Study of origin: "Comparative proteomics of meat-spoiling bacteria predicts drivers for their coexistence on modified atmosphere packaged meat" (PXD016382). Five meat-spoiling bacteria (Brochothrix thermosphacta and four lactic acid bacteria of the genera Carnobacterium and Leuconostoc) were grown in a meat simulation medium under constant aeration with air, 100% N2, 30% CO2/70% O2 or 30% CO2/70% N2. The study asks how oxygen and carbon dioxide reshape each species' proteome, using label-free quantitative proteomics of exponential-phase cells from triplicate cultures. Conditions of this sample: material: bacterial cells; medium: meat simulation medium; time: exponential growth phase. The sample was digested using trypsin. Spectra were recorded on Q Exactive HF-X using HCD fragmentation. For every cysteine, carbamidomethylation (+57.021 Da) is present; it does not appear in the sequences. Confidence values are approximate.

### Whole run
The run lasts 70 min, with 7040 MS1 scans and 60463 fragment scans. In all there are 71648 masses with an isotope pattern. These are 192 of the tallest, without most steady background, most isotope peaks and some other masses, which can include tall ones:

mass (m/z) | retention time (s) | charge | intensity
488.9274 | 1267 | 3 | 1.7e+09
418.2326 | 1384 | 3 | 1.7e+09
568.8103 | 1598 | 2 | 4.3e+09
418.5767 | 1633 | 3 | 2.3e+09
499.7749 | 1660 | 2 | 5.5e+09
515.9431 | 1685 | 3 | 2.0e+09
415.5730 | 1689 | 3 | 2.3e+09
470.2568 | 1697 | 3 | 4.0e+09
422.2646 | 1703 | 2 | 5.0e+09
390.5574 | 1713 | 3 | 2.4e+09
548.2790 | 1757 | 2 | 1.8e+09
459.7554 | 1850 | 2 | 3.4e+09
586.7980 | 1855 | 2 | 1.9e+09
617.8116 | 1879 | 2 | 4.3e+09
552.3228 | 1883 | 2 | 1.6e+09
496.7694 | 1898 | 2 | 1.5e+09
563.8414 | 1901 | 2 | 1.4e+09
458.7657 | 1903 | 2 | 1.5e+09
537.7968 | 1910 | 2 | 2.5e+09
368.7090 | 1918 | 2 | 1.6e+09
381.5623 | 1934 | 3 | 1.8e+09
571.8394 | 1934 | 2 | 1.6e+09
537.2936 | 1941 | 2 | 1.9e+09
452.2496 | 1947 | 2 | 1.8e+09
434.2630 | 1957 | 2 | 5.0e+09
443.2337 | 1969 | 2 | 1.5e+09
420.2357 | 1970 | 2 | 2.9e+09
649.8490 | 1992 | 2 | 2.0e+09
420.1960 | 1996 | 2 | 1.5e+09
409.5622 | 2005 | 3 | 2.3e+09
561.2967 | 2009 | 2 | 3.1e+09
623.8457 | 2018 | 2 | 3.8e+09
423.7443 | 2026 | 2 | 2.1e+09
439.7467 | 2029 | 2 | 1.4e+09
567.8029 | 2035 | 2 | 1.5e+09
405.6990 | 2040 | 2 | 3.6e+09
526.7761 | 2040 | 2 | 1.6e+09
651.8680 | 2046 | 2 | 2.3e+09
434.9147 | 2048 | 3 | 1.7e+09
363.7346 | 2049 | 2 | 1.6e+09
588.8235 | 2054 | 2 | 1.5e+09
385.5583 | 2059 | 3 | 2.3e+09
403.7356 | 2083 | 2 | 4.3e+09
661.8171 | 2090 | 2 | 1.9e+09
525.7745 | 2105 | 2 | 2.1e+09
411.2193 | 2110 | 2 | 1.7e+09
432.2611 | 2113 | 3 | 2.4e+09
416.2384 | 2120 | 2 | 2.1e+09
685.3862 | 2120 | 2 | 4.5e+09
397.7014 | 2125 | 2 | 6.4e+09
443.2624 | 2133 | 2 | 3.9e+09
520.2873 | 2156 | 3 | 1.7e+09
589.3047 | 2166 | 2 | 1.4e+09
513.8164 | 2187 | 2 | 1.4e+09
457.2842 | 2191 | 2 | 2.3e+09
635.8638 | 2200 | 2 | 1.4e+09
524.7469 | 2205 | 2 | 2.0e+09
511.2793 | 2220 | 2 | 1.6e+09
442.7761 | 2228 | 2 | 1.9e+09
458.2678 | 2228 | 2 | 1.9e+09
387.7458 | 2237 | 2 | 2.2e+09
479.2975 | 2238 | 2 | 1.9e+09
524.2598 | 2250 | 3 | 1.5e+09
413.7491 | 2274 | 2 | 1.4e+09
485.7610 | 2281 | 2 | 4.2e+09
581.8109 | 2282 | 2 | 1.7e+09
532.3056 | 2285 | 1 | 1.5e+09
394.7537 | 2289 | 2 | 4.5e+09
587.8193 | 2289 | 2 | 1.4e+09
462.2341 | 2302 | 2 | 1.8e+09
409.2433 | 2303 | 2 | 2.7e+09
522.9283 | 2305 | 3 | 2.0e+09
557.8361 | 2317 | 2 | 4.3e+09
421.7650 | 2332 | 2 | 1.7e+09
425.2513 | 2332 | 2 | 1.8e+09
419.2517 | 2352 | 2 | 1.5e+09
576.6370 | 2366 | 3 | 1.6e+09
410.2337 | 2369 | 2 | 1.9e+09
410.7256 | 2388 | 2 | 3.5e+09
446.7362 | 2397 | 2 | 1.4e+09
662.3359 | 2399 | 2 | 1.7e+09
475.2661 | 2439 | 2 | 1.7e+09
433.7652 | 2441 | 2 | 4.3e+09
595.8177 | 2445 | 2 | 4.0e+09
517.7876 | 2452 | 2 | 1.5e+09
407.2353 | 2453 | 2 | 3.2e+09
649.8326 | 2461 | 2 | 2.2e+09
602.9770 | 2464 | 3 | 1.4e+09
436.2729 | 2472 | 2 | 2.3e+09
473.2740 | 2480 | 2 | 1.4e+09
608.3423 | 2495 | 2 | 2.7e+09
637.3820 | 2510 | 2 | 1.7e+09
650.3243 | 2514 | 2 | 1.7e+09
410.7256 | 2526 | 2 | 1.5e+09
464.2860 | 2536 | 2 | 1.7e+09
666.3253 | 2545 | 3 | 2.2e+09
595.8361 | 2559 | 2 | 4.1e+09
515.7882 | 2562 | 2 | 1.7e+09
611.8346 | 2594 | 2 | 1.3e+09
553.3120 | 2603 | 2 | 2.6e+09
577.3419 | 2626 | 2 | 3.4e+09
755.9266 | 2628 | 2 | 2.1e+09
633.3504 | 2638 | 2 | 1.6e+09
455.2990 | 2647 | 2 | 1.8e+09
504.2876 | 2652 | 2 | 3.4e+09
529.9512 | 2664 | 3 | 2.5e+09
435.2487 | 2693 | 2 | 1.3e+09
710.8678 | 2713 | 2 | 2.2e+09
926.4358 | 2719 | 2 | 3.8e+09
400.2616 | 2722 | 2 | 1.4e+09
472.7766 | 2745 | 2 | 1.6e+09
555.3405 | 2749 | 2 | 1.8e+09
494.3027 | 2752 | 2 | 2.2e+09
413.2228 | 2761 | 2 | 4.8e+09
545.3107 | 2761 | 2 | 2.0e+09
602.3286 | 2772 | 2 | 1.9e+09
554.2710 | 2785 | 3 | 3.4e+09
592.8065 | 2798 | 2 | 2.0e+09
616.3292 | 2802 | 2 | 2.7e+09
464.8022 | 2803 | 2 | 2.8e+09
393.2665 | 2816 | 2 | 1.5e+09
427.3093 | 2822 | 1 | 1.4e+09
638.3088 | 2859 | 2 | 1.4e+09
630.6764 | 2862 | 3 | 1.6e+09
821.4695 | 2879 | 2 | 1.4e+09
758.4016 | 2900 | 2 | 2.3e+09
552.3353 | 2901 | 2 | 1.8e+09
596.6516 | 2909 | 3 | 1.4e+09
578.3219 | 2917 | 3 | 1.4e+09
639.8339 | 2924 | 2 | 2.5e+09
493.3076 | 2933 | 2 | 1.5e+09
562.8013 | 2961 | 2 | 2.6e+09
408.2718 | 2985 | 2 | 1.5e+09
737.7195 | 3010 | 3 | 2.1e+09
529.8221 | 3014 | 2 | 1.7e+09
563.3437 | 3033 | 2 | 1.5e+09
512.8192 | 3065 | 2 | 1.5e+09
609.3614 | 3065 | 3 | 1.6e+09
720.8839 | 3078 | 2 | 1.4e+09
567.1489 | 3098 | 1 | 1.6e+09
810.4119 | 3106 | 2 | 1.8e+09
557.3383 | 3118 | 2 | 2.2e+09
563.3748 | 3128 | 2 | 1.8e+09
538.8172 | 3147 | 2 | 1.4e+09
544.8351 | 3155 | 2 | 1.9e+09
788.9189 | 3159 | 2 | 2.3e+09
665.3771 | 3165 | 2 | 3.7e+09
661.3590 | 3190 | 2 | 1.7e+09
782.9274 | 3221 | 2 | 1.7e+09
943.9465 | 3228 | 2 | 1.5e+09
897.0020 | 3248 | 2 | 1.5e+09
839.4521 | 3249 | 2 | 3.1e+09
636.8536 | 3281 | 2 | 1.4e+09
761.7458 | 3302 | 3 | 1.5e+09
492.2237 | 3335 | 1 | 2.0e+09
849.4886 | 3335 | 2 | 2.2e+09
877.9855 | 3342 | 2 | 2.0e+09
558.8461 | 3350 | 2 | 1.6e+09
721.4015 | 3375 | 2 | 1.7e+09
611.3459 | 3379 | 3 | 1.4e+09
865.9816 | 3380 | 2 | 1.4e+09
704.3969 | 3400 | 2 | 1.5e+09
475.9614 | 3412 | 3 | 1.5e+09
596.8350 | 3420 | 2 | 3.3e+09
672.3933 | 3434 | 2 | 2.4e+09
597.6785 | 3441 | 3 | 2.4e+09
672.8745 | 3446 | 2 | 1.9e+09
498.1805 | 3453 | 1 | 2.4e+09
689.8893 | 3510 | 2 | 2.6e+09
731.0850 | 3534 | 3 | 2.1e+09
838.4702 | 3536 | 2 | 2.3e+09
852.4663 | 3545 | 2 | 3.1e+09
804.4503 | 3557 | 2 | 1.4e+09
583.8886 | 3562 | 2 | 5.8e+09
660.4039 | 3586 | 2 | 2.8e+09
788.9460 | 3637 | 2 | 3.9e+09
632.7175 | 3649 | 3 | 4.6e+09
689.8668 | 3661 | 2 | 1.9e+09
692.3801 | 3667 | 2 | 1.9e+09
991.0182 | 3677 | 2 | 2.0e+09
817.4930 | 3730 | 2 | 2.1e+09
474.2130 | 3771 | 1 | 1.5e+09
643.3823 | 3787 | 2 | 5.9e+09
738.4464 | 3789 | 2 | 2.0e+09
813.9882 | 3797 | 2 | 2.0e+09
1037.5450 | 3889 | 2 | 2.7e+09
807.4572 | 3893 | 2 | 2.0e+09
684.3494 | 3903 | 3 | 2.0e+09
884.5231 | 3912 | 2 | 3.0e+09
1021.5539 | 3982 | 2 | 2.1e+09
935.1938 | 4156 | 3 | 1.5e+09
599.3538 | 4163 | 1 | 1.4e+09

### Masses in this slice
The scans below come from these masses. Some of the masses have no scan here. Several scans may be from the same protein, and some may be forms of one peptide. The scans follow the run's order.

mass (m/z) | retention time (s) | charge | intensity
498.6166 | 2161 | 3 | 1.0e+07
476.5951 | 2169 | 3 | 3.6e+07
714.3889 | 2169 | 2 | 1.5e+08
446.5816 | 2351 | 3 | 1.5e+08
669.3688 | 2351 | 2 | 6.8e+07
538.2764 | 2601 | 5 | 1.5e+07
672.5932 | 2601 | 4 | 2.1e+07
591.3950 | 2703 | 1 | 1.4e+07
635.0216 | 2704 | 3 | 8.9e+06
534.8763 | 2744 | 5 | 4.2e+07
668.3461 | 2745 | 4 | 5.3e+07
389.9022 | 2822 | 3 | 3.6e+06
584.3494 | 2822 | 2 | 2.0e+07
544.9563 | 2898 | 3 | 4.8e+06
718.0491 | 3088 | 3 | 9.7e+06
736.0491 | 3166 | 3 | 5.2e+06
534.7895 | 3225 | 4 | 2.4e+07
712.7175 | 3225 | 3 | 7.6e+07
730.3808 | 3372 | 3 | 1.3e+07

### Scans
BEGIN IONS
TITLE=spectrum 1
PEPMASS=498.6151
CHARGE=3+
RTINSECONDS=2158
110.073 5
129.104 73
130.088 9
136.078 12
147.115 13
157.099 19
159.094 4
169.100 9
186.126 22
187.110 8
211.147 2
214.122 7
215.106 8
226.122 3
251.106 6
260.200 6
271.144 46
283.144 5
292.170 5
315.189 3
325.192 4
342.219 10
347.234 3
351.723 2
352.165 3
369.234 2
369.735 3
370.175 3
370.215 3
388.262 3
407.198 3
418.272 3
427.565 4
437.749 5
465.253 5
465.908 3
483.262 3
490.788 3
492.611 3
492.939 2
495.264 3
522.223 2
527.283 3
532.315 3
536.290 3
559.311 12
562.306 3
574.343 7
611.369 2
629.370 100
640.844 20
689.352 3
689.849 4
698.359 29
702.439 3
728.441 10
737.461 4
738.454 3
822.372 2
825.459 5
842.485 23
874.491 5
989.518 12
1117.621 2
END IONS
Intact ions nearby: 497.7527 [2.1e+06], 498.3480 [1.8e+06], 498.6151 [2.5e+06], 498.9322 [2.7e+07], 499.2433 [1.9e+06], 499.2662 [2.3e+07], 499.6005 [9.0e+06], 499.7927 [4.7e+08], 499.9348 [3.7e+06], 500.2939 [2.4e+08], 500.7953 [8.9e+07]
Rank 1: RLYEVTHTALYK
Conf.: very likely
Alternative assignments: none in contention
Protein: Methionine aminopeptidase (mapA, A0A2X0QEF2)
Peak identities: 147.115 = y1, 136.078 = imm(Y), 130.088 = y1-NH3, 110.073 = imm(H), 536.290 = b9 2+, 527.283 = b9-H2O 2+, 562.306 = b4, 492.611 = precursor-H2O 3+, 492.939 = precursor-NH3 3+

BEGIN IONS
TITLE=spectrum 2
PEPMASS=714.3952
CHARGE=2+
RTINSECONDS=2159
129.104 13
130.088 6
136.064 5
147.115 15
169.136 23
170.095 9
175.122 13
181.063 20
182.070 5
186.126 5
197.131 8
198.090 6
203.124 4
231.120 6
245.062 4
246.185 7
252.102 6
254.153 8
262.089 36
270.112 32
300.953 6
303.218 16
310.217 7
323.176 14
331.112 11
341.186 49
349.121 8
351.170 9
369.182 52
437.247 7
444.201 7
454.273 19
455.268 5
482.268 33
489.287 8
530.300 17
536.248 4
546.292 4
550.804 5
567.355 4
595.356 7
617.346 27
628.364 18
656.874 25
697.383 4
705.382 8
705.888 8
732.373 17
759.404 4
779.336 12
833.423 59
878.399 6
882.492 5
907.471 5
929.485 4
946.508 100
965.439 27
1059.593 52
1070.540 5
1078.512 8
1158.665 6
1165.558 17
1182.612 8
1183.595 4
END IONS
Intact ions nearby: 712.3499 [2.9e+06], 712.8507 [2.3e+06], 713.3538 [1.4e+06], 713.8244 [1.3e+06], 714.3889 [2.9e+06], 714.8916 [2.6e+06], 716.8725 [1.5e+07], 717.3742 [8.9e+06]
Rank 1: DGPVILTDQGEKR
Conf.: very likely
Alternative assignments: none in contention
Protein: Methionine aminopeptidase (mapA, A0A2X0QEF2)
Peak identities: 946.508 = y8, 833.423 = y7, 369.182 = b4, 1059.593 = y9, 341.186 = a4, 482.268 = b5, 270.112 = b3, 617.346 = y5, 656.874 = y12 2+, 169.136 = int. PV-CO, 454.273 = a5, 628.364 = y11 2+, 530.300 = y9 2+, 732.373 = y6, 303.218 = y2, 175.122 = y1, 351.170 = b4-H2O, 197.131 = int. PV, 705.888 = precursor-H2O 2+ isotope, 254.153 = int. GPV, 489.287 = y4, 705.382 = precursor-H2O 2+, 595.356 = b6, 310.217 = int. PVI, 252.102 = b3-H2O, 1158.665 = y10, 929.485 = y8-NH3, 567.355 = a6

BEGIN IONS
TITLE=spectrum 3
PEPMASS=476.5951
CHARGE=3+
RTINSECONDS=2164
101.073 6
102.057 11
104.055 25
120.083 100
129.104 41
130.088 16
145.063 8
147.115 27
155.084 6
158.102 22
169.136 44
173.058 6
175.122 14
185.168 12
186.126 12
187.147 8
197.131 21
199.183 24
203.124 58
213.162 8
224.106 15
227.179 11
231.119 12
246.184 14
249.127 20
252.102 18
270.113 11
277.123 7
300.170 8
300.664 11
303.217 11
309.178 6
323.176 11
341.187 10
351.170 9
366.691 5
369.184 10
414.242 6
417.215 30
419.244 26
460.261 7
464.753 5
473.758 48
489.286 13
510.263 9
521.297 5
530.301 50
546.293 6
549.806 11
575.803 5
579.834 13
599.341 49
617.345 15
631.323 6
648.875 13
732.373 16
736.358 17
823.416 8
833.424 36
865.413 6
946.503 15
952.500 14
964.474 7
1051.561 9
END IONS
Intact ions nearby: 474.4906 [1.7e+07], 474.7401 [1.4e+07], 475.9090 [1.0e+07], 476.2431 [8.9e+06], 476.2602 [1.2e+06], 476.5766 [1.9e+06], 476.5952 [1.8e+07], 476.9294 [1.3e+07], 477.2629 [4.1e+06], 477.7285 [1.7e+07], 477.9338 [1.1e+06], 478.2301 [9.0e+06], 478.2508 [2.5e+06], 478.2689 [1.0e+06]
Same neutral mass as scan 2, in a different charge state and at about the same time. Shared peaks include that scan's y1, y2, y4, y5, y6, y7, y8 and y9 2+.
Rank 1: DGPVILTDQGEKR
Conf.: near certain
Alternative assignments: none in contention
Protein: Methionine aminopeptidase (mapA, A0A2X0QEF2)
Peak identities: 530.301 = y9 2+, 473.758 = y8 2+, 833.424 = y7, 417.215 = y7 2+, 419.244 = y11 3+, 252.102 = b3-H2O, 732.373 = y6, 617.345 = y5, 946.503 = y8, 175.122 = y1, 579.834 = y10 2+, 489.286 = y4, 270.113 = b3, 300.664 = y5-NH3 2+, 303.217 = y2, 102.057 = imm(E), 341.187 = a4, 369.184 = b4, 351.170 = b4-H2O, 145.063 = a2, 300.170 = y5-H2O 2+, 173.058 = b2, 309.178 = y5 2+, 101.073 = imm(Q), 464.753 = y8-H2O 2+, 521.297 = y9-H2O 2+, 366.691 = y6 2+

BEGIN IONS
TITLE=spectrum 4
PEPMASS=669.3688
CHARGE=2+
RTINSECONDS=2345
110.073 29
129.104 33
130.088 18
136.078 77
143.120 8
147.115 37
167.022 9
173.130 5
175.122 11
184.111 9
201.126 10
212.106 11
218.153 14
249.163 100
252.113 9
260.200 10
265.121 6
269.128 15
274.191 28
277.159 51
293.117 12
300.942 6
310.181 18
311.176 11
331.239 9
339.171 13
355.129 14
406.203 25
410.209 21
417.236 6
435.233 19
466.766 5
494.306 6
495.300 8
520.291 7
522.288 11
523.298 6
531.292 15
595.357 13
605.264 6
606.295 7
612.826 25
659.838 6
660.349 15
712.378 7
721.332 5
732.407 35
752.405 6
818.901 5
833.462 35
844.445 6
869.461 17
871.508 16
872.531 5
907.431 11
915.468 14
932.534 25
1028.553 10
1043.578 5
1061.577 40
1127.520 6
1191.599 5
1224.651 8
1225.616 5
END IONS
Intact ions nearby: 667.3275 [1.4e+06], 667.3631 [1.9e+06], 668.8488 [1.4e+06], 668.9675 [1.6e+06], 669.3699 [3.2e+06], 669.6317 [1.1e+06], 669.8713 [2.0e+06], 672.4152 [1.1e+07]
Rank 1: LYEVTHTALYK
Conf.: near certain
Alternative assignments: none in contention
Protein: Methionine aminopeptidase (mapA, A0A2X0QEF2)
Peak identities: 249.163 = a2, 136.078 = imm(Y), 277.159 = b2, 1061.577 = y9, 147.115 = y1, 732.407 = y6, 833.462 = y7, 129.104 = y1-H2O, 110.073 = imm(H), 932.534 = y8, 612.826 = y10 2+, 406.203 = b3, 310.181 = y2, 130.088 = y1-NH3, 531.292 = y9 2+, 915.468 = b8, 595.357 = y5, 293.117 = int. YE, 522.288 = y9-H2O 2+, 1028.553 = b9, 201.126 = int. VT, 1224.651 = y10, 494.306 = y4, 265.121 = int. YE-CO, 417.236 = y7 2+, 173.130 = int. VT-CO, 466.766 = y8 2+

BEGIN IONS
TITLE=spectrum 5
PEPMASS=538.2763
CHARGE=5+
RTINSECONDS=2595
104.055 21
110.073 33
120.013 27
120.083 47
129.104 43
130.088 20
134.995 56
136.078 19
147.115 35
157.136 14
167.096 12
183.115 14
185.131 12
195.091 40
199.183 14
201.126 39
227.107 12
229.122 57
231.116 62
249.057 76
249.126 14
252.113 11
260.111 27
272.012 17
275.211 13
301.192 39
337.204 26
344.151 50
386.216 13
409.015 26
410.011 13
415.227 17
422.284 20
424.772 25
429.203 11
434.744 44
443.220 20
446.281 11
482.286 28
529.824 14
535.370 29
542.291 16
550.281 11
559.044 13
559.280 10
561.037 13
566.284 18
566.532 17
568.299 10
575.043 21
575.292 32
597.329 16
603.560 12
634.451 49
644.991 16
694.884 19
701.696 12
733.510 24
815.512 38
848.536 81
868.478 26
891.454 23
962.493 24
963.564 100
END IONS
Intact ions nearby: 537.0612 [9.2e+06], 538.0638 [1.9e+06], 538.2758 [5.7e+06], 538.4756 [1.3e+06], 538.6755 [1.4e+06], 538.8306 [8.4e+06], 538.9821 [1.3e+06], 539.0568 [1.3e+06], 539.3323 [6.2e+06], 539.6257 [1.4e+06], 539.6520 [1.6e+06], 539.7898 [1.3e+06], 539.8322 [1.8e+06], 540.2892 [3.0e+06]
Rank 1: EFIGHGIGPTM[Oxidation]HEAPEVPHYGLPGK via the M+1 peak
Conf.: likely
Alternative assignments: EFIGHGIGPTMH[Oxidation]EAPEVPHYGLPGK via the M+1 peak [long shot]
The doubt is over which residue is modified.
Protein: Methionine aminopeptidase (mapA, A0A2X0QEF2)
Peak identities (best match): 120.083 = imm(F), 434.744 = y8 2+, 129.104 = y1-H2O, 301.192 = y3, 147.115 = y1, 110.073 = imm(H), 868.478 = y8, 104.055 = imm(M), 130.088 = y1-NH3, 136.078 = imm(Y), 566.284 = b5-H2O, 597.329 = y11 2+, 644.991 = y18 3+, 249.126 = a2, 386.216 = y7 2+, 701.696 = y20 3+, 252.113 = int. GHG, 568.299 = int. PHYGL

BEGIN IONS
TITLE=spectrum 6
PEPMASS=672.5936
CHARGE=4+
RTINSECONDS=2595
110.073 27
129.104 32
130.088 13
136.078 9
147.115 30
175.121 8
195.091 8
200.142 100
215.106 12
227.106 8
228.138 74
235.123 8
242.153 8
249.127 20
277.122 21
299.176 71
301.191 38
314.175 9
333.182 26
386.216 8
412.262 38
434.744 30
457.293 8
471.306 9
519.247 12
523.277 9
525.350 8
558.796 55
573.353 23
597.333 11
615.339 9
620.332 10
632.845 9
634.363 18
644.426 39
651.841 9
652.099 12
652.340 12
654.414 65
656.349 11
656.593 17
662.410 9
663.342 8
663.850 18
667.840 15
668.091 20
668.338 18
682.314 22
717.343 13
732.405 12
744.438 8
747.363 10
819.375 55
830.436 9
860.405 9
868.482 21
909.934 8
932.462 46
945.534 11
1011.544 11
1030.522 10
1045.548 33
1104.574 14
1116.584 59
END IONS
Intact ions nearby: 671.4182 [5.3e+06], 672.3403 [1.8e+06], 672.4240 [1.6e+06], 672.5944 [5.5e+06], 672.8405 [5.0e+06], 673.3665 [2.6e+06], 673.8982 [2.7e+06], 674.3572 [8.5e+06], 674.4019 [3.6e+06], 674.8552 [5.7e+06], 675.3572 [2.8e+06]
Rank 1: EFIGHGIGPTM[Oxidation]HEAPEVPHYGLPGK via the M+1 peak
Conf.: likely
Alternative assignments: EFIGHGIGPTMH[Oxidation]EAPEVPHYGLPGK via the M+1 peak [long shot]; EFIGH[Oxidation]GIGPTMHEAPEVPHYGLPGK via the M+1 peak [long shot]
The doubt is over which residue is modified.
Protein: Methionine aminopeptidase (mapA, A0A2X0QEF2)
Peak identities (best match): 228.138 = int. GIG, 301.191 = y3, 129.104 = y1-H2O, 147.115 = y1, 434.744 = y8 2+, 110.073 = imm(H), 868.482 = y8, 277.122 = b2, 668.091 = precursor-NH3 4+, 249.127 = a2, 634.363 = y6, 668.338 = precursor-NH3 4+ isotope, 667.840 = precursor-H2O 4+, 130.088 = y1-NH3, 597.333 = y11 2+, 747.363 = b14 2+, 632.845 = y12 2+, 136.078 = imm(Y), 860.405 = b16 2+, 386.216 = y7 2+, 909.934 = b17 2+

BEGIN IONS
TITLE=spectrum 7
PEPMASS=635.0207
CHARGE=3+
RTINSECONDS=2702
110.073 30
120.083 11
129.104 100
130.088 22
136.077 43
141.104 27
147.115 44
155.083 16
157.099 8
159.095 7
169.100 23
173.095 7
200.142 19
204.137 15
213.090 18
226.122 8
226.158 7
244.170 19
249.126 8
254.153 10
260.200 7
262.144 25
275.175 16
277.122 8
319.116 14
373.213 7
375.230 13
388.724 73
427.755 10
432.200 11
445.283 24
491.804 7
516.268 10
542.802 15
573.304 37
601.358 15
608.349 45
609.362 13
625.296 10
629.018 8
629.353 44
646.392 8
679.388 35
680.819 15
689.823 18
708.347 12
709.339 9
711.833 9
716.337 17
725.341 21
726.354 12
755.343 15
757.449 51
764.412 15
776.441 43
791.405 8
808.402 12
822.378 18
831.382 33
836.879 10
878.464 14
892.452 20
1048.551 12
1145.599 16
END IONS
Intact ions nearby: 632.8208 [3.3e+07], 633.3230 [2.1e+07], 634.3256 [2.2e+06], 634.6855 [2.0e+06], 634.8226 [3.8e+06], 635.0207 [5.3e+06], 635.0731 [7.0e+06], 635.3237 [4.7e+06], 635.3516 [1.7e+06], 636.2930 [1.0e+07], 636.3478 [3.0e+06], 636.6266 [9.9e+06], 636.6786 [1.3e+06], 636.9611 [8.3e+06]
Rank 1: LRDMIKPGVTTWEIDK via the M+1 peak
Conf.: near certain
Alternative assignments: none in contention
Protein: Methionine aminopeptidase (mapA, A0A2X0QEF2)
Peak identities: 129.104 = y1-H2O, 757.449 = b6, 629.353 = b5, 147.115 = y1, 573.304 = y10 2+, 262.144 = y2, 130.088 = y1-NH3, 892.452 = y7, 1145.599 = y10, 601.358 = a5, 764.412 = b13 2+, 878.464 = b15 2+, 375.230 = y3, 1048.551 = y9, 254.153 = int. PGV, 516.268 = b4, 427.755 = b7 2+, 791.405 = y6, 159.095 = imm(W)

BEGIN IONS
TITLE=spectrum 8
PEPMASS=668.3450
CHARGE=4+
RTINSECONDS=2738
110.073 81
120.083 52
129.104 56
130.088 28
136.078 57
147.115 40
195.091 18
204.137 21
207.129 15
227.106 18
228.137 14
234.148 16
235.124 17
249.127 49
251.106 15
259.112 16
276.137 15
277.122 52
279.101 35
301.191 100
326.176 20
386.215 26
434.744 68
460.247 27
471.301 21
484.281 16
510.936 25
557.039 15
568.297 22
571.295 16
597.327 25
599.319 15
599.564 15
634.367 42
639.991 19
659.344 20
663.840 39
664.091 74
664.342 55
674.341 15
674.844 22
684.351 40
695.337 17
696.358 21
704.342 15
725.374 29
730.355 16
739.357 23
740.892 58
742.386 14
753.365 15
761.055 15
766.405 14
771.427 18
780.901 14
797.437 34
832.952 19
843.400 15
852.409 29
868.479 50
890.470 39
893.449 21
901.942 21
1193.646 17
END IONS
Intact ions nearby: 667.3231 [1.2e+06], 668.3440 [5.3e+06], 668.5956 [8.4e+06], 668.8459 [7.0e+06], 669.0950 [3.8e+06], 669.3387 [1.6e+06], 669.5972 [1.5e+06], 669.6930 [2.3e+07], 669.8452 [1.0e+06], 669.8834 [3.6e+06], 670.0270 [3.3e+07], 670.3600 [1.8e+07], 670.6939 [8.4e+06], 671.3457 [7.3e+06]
Rank 1: EFIGHGIGPTMHEAPEVPHYGLPGK
Conf.: near certain
Alternative assignments: none in contention
Protein: Methionine aminopeptidase (mapA, A0A2X0QEF2)
Peak identities: 301.191 = y3, 110.073 = imm(H), 664.091 = precursor-NH3 4+, 434.744 = y8 2+, 136.078 = imm(Y), 129.104 = y1-H2O, 664.342 = precursor-NH3 4+ isotope, 120.083 = imm(F), 277.122 = b2, 868.479 = y8, 249.127 = a2, 634.367 = y6, 147.115 = y1, 890.470 = b9-H2O, 663.840 = precursor-H2O 4+, 852.409 = b16 2+, 130.088 = y1-NH3, 386.215 = y7 2+, 597.327 = y11 2+, 510.936 = y14 3+, 739.357 = b14 2+, 568.297 = int. PHYGL, 901.942 = b17 2+, 696.358 = y20 3+, 471.301 = y5, 204.137 = y2, 326.176 = int. PEV, 195.091 = int. GH, 227.106 = int. PE, 771.427 = y7, 235.124 = int. PH, 1193.646 = y11, 730.355 = b14-H2O 2+, 259.112 = b2-H2O, 484.281 = y9 2+, 599.319 = y23 4+, 761.055 = y22 3+, 843.400 = b16-H2O 2+, 207.129 = int. PH-CO, 228.137 = int. GIG

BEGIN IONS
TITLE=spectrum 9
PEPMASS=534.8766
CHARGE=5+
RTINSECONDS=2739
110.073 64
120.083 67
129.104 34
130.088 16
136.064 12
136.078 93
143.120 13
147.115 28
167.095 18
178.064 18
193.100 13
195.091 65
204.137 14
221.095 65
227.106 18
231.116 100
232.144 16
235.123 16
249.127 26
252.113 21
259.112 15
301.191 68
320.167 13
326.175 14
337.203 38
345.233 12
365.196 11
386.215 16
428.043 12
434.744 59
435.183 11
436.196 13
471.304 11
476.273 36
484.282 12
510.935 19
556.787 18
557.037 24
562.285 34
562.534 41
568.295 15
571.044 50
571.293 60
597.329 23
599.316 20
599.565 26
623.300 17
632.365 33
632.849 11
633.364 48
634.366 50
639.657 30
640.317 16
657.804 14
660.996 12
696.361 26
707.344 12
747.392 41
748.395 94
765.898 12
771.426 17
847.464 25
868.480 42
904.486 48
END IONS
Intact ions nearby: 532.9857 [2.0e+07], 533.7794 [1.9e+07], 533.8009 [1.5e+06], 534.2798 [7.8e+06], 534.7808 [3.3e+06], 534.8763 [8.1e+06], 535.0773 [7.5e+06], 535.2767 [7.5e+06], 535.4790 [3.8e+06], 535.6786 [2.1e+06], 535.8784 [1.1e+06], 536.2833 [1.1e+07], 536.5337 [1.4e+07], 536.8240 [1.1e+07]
Same neutral mass as scan 8, at another charge and at about the same time. The peaks in common include that scan's y7, y7 2+, y8, y8 2+, y9 2+, y11 2+, y14 3+ and y20 3+.
Rank 1: EFIGHGIGPTMHEAPEVPHYGLPGK
Conf.: very likely
Alternative assignments: none in contention
Protein: Methionine aminopeptidase (mapA, A0A2X0QEF2)
Peak identities: 136.078 = imm(Y), 301.191 = y3, 120.083 = imm(F), 110.073 = imm(H), 434.744 = y8 2+, 634.366 = y6, 868.480 = y8, 129.104 = y1-H2O, 639.657 = y18 3+, 147.115 = y1, 696.361 = y20 3+, 249.127 = a2, 597.329 = y11 2+, 252.113 = int. GHG, 510.935 = y14 3+, 771.426 = y7, 623.300 = b6-H2O, 386.215 = y7 2+, 130.088 = y1-NH3, 259.112 = b2-H2O, 568.295 = int. PHYGL, 326.175 = int. PEV, 204.137 = y2, 765.898 = y14 2+, 484.282 = y9 2+, 632.849 = y12 2+, 471.304 = y5, 365.196 = int. IGHG
Likely also present: YGVDGVMIGR, charge 2, m/z 533.78; its peaks: 221.095 = b2, 232.144 = y2, 320.167 = b3, 476.273 = y4, 632.365 = y6, 747.392 = y7

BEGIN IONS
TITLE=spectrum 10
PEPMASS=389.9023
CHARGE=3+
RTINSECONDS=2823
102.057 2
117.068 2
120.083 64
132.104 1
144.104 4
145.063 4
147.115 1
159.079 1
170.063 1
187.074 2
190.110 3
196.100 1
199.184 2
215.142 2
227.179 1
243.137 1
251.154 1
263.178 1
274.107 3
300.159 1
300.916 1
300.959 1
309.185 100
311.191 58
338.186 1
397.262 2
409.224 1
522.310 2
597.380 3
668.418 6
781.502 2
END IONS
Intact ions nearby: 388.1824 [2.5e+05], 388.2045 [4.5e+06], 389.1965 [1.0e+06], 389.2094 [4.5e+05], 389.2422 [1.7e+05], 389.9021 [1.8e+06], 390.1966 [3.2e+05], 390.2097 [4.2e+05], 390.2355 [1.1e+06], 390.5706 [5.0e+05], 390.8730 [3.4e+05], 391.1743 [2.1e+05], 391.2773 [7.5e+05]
Rank 1: SGELLASIHIK
Conf.: very likely
Alternative assignments: none in contention
Protein: Methionine aminopeptidase (mapA, A0A2X0QEF2)
Peak identities: 668.418 = y6, 145.063 = b2, 597.380 = y5, 274.107 = b3, 102.057 = imm(E), 117.068 = a2, 397.262 = y3, 781.502 = y7, 147.115 = y1

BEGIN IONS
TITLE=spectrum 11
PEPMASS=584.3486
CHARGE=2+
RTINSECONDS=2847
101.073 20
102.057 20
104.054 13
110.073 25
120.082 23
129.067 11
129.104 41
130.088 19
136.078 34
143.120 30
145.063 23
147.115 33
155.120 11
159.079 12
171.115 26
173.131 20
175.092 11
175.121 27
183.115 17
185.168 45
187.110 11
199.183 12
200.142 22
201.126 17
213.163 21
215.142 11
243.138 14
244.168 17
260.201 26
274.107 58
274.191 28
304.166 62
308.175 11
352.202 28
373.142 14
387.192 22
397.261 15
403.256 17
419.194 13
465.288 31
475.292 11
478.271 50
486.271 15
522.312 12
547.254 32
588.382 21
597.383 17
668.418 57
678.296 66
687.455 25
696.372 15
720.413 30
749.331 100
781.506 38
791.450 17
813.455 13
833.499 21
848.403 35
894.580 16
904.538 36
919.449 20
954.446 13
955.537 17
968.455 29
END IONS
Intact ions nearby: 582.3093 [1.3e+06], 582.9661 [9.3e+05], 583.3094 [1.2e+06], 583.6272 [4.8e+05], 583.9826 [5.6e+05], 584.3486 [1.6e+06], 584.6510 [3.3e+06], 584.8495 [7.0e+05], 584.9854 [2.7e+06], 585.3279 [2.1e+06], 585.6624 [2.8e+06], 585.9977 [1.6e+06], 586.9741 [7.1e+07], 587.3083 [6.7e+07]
Same neutral mass as scan 10, in a different charge state and at about the same time. Shared peaks include scan 10's b2, b3, y1, y3, y5, y6 and y7.
Rank 1: SGELLASIHIK
Conf.: near certain
Alternative assignments: none in contention
Protein: Methionine aminopeptidase (mapA, A0A2X0QEF2)
Peak identities: 274.107 = b3, 668.418 = y6, 129.104 = y1-H2O, 781.506 = y7, 147.115 = y1, 260.201 = y2, 110.073 = imm(H), 145.063 = b2, 387.192 = b4, 102.057 = imm(E), 130.088 = y1-NH3, 597.383 = y5, 397.261 = y3
Likely also present: LTHLPTGIAVAMQDER, charge 3, m/z 584.65; its peaks: 175.121 = y1, 215.142 = b2, 304.166 = y2, 352.202 = b3, 419.194 = y3, 465.288 = b4, 547.254 = y4, 678.296 = y5, 720.413 = b7, 749.331 = y6, 833.499 = b8, 848.403 = y7, 904.538 = b9, 919.449 = y8

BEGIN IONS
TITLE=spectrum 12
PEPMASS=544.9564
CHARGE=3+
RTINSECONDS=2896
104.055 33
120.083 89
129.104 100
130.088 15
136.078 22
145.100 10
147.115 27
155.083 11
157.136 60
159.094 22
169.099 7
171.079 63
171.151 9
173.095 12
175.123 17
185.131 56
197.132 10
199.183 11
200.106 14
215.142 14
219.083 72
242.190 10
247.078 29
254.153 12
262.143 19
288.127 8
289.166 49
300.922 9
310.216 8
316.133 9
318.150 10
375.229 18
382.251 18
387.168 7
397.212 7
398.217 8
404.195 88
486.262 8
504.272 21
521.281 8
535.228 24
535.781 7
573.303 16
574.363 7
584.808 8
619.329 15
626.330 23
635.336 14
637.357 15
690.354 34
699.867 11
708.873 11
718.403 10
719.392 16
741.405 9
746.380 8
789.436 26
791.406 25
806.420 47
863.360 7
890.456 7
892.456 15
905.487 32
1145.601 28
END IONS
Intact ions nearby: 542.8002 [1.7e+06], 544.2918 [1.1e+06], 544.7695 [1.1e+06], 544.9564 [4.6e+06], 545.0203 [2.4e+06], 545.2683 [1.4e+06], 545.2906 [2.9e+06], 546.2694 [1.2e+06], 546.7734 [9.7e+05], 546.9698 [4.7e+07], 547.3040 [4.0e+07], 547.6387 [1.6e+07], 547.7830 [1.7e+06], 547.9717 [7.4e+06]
Rank 1: DMIKPGVTTWEIDK
Conf.: near certain
Alternative assignments: none in contention
Protein: Methionine aminopeptidase (mapA, A0A2X0QEF2)
Peak identities: 129.104 = y1-H2O, 219.083 = a2, 690.354 = y5, 104.055 = imm(M), 247.078 = b2, 1145.601 = y10, 147.115 = y1, 791.406 = y6, 159.094 = imm(W), 504.272 = y4, 262.143 = y2, 375.229 = y3, 382.251 = int. KPGV, 573.303 = y10 2+, 892.456 = y7, 130.088 = y1-NH3, 637.357 = y11 2+, 254.153 = int. PGV, 741.405 = b7, 486.262 = y4-H2O

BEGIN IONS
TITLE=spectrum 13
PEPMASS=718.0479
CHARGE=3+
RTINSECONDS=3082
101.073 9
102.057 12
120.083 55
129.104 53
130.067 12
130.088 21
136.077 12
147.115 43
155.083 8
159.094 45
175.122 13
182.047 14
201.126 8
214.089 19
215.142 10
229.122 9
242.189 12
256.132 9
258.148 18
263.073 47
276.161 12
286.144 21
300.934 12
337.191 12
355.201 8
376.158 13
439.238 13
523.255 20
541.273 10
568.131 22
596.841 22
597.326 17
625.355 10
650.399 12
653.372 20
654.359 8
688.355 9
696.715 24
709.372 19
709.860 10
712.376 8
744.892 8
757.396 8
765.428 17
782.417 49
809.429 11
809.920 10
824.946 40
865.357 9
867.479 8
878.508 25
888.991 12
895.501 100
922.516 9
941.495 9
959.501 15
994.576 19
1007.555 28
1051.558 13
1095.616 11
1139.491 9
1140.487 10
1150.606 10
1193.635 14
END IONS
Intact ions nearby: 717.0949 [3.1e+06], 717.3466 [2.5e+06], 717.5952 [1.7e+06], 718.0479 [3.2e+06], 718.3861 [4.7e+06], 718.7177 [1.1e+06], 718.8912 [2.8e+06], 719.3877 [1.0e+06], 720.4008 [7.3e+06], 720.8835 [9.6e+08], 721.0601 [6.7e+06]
Rank 1: DM[Oxidation]IKPGVTTWEIDKFVEK
Conf.: near certain
Alternative assignments: none in contention
Protein: Methionine aminopeptidase (mapA, A0A2X0QEF2)
Peak identities: 895.501 = b9-CH4SO, 120.083 = imm(F), 129.104 = y1-H2O, 263.073 = b2, 159.094 = imm(W), 147.115 = y1, 824.946 = y14 2+, 1007.555 = y8, 878.508 = y7, 696.715 = precursor-CH4SO 3+, 130.088 = y1-NH3, 258.148 = y2-H2O, 597.326 = y9 2+, 765.428 = y6, 959.501 = b9, 1193.635 = y9, 376.158 = b3, 650.399 = y5, 130.067 = y2-NH3 2+, 276.161 = y2, 102.057 = imm(E), 888.991 = y15 2+, 941.495 = b9-H2O, 712.376 = precursor-NH3 3+, 355.201 = int. PGVT, 757.396 = b7

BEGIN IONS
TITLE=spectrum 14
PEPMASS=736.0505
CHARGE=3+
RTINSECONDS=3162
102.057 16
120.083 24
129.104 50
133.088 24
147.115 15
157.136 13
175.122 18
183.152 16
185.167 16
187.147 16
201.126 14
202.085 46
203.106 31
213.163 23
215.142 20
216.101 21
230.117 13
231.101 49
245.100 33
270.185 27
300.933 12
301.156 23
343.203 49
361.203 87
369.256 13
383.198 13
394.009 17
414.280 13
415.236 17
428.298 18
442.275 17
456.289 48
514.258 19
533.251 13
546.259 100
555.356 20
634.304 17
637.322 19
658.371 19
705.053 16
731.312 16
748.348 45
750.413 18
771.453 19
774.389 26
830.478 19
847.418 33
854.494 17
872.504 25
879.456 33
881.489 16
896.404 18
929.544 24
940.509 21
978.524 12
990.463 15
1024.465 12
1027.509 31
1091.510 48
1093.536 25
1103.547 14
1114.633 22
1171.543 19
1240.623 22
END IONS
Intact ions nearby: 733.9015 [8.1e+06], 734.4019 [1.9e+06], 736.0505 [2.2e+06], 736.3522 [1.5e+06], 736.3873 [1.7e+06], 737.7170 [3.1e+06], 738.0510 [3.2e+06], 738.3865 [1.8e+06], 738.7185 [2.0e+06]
Rank 1: LKEGMVITIEPM[Oxidation]VNTGDWR via the M+1 peak
Conf.: very likely
Alternative assignments: none in contention
Protein: Methionine aminopeptidase (mapA, A0A2X0QEF2)
Peak identities: 546.259 = y9 2+, 361.203 = y2, 1091.510 = y9, 748.348 = y6, 847.418 = y7, 1027.509 = y9-CH4SO, 774.389 = y13 2+, 872.504 = b8, 1114.633 = b10, 771.453 = b7, 658.371 = b6, 514.258 = y9-CH4SO 2+, 175.122 = y1, 634.304 = y5, 854.494 = b8-H2O, 102.057 = imm(E), 533.251 = y4

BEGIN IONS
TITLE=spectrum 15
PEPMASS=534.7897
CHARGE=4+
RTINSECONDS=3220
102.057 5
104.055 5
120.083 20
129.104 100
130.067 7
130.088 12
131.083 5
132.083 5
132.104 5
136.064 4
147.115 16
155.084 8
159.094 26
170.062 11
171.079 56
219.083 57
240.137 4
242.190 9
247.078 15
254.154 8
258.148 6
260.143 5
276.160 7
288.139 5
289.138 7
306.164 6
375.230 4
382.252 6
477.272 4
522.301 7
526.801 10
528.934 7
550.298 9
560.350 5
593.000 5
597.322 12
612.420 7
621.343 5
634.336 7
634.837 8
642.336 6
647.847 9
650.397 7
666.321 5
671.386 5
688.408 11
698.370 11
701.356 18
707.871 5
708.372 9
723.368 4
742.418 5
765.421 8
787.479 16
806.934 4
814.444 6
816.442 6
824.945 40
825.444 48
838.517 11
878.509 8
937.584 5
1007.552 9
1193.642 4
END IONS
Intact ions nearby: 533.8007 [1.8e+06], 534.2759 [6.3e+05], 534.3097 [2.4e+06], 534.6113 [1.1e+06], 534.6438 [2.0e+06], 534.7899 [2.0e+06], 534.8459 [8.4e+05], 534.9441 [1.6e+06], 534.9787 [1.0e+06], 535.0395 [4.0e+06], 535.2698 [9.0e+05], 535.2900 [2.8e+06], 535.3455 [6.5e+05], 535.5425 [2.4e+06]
Compared with scan 13, the neutral mass is about 15.99 Da lighter. The peaks in common include that scan's y2, y5, y6, y7, y8, y9, y9 2+ and y14 2+. Shifted by that mass: scan 13's b2 to 247.078.
Rank 1: DMIKPGVTTWEIDKFVEK
Conf.: near certain
Alternative assignments: none in contention
Protein: Methionine aminopeptidase (mapA, A0A2X0QEF2)
Peak identities: 129.104 = y1-H2O, 219.083 = a2, 825.444 = y14 2+ isotope, 824.945 = y14 2+, 159.094 = imm(W), 120.083 = imm(F), 147.115 = y1, 247.078 = b2, 597.322 = y9 2+, 130.088 = y1-NH3, 698.370 = y11 2+, 242.190 = int. IK, 550.298 = y14 3+, 647.847 = y10 2+, 1007.552 = y8, 254.154 = int. PGV, 878.509 = y7, 155.084 = int. PG, 765.421 = y6, 130.067 = y2-NH3 2+, 650.397 = y5, 522.301 = y4, 276.160 = y2, 258.148 = y2-H2O, 642.336 = b6, 382.252 = int. KPGV, 816.442 = y14-NH3 2+, 102.057 = imm(E), 593.000 = y15 3+, 288.139 = int. TW, 104.055 = imm(M), 260.143 = int. TW-CO, 375.230 = y3, 1193.642 = y9
Likely also present: KDTLNEIVQNLSVK, charge 3, m/z 534.31; its peaks: 560.350 = y5, 688.408 = y6, 701.356 = b6, 787.479 = y7, 814.444 = b7

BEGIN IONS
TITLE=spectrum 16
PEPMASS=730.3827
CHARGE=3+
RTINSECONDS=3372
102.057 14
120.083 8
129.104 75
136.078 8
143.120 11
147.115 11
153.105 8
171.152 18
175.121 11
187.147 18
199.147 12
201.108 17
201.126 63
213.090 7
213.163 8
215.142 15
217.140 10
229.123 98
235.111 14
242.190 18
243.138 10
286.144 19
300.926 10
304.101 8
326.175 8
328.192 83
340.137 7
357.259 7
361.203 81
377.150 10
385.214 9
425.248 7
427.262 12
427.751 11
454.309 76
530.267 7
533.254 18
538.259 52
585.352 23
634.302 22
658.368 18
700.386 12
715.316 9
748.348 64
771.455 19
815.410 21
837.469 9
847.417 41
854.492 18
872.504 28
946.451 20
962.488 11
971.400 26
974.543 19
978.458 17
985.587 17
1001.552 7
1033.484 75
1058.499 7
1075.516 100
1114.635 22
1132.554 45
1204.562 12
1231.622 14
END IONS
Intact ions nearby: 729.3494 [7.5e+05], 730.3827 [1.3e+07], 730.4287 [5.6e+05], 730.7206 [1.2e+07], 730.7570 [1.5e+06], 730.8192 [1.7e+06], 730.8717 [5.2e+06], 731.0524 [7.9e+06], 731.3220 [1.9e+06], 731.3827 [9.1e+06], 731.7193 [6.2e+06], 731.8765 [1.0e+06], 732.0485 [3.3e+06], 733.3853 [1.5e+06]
Rank 1: LKEGMVITIEPMVNTGDWR
Conf.: near certain
Alternative assignments: none in contention
Protein: Methionine aminopeptidase (mapA, A0A2X0QEF2)
Peak identities: 1075.516 = y9, 361.203 = y2, 748.348 = y6, 538.259 = y9 2+, 847.417 = y7, 872.504 = b8, 1114.635 = b10, 634.302 = y5, 771.455 = b7, 854.492 = b8-H2O, 533.254 = y4, 242.190 = b2, 658.368 = b6, 978.458 = y8, 985.587 = b9, 102.057 = imm(E), 1204.562 = y10, 427.751 = b8-H2O 2+, 175.121 = y1
Likely also present: DIVVSMDDMPPLK, charge 2, m/z 730.37; its peaks: 147.115 = y1, 229.123 = b2, 328.192 = b3, 427.262 = b4, 454.309 = y4, 585.352 = y5, 815.410 = y7, 946.451 = y8, 1033.484 = y9, 1132.554 = y10, 1231.622 = y11

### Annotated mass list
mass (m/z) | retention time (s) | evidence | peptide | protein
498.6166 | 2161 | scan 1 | RLYEVTHTALYK | mapA
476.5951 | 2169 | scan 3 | DGPVILTDQGEKR | mapA
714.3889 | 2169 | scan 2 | DGPVILTDQGEKR | mapA
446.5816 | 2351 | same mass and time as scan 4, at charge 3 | LYEVTHTALYK | mapA
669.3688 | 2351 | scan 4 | LYEVTHTALYK | mapA
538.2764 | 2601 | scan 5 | EFIGHGIGPTM[Oxidation]HEAPEVPHYGLPGK via the M+1 peak (site uncertain) | mapA
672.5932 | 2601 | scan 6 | EFIGHGIGPTM[Oxidation]HEAPEVPHYGLPGK via the M+1 peak (site uncertain) | mapA
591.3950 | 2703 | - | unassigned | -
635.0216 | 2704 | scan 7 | LRDMIKPGVTTWEIDK via the M+1 peak | mapA
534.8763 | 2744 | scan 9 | EFIGHGIGPTMHEAPEVPHYGLPGK | mapA
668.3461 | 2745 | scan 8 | EFIGHGIGPTMHEAPEVPHYGLPGK | mapA
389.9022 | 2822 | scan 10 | SGELLASIHIK | mapA
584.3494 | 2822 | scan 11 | SGELLASIHIK | mapA
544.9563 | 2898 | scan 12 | DMIKPGVTTWEIDK | mapA
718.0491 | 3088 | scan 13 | DM[Oxidation]IKPGVTTWEIDKFVEK | mapA
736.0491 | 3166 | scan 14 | LKEGMVITIEPM[Oxidation]VNTGDWR via the M+1 peak | mapA
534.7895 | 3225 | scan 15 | DMIKPGVTTWEIDKFVEK | mapA
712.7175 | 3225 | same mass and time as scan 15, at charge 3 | DMIKPGVTTWEIDKFVEK | mapA
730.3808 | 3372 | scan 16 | LKEGMVITIEPMVNTGDWR | mapA

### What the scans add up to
- Scans 1, 2, 3, 4, 5, 6, 7, 8, 9, 10, 11, 12, 13, 14, 15 and 16: 9 peptides of Methionine aminopeptidase (mapA, A0A2X0QEF2). These scans cover residues 19-49, 124-135, 167-191, 195-213 and 243-255 of its 255 residues.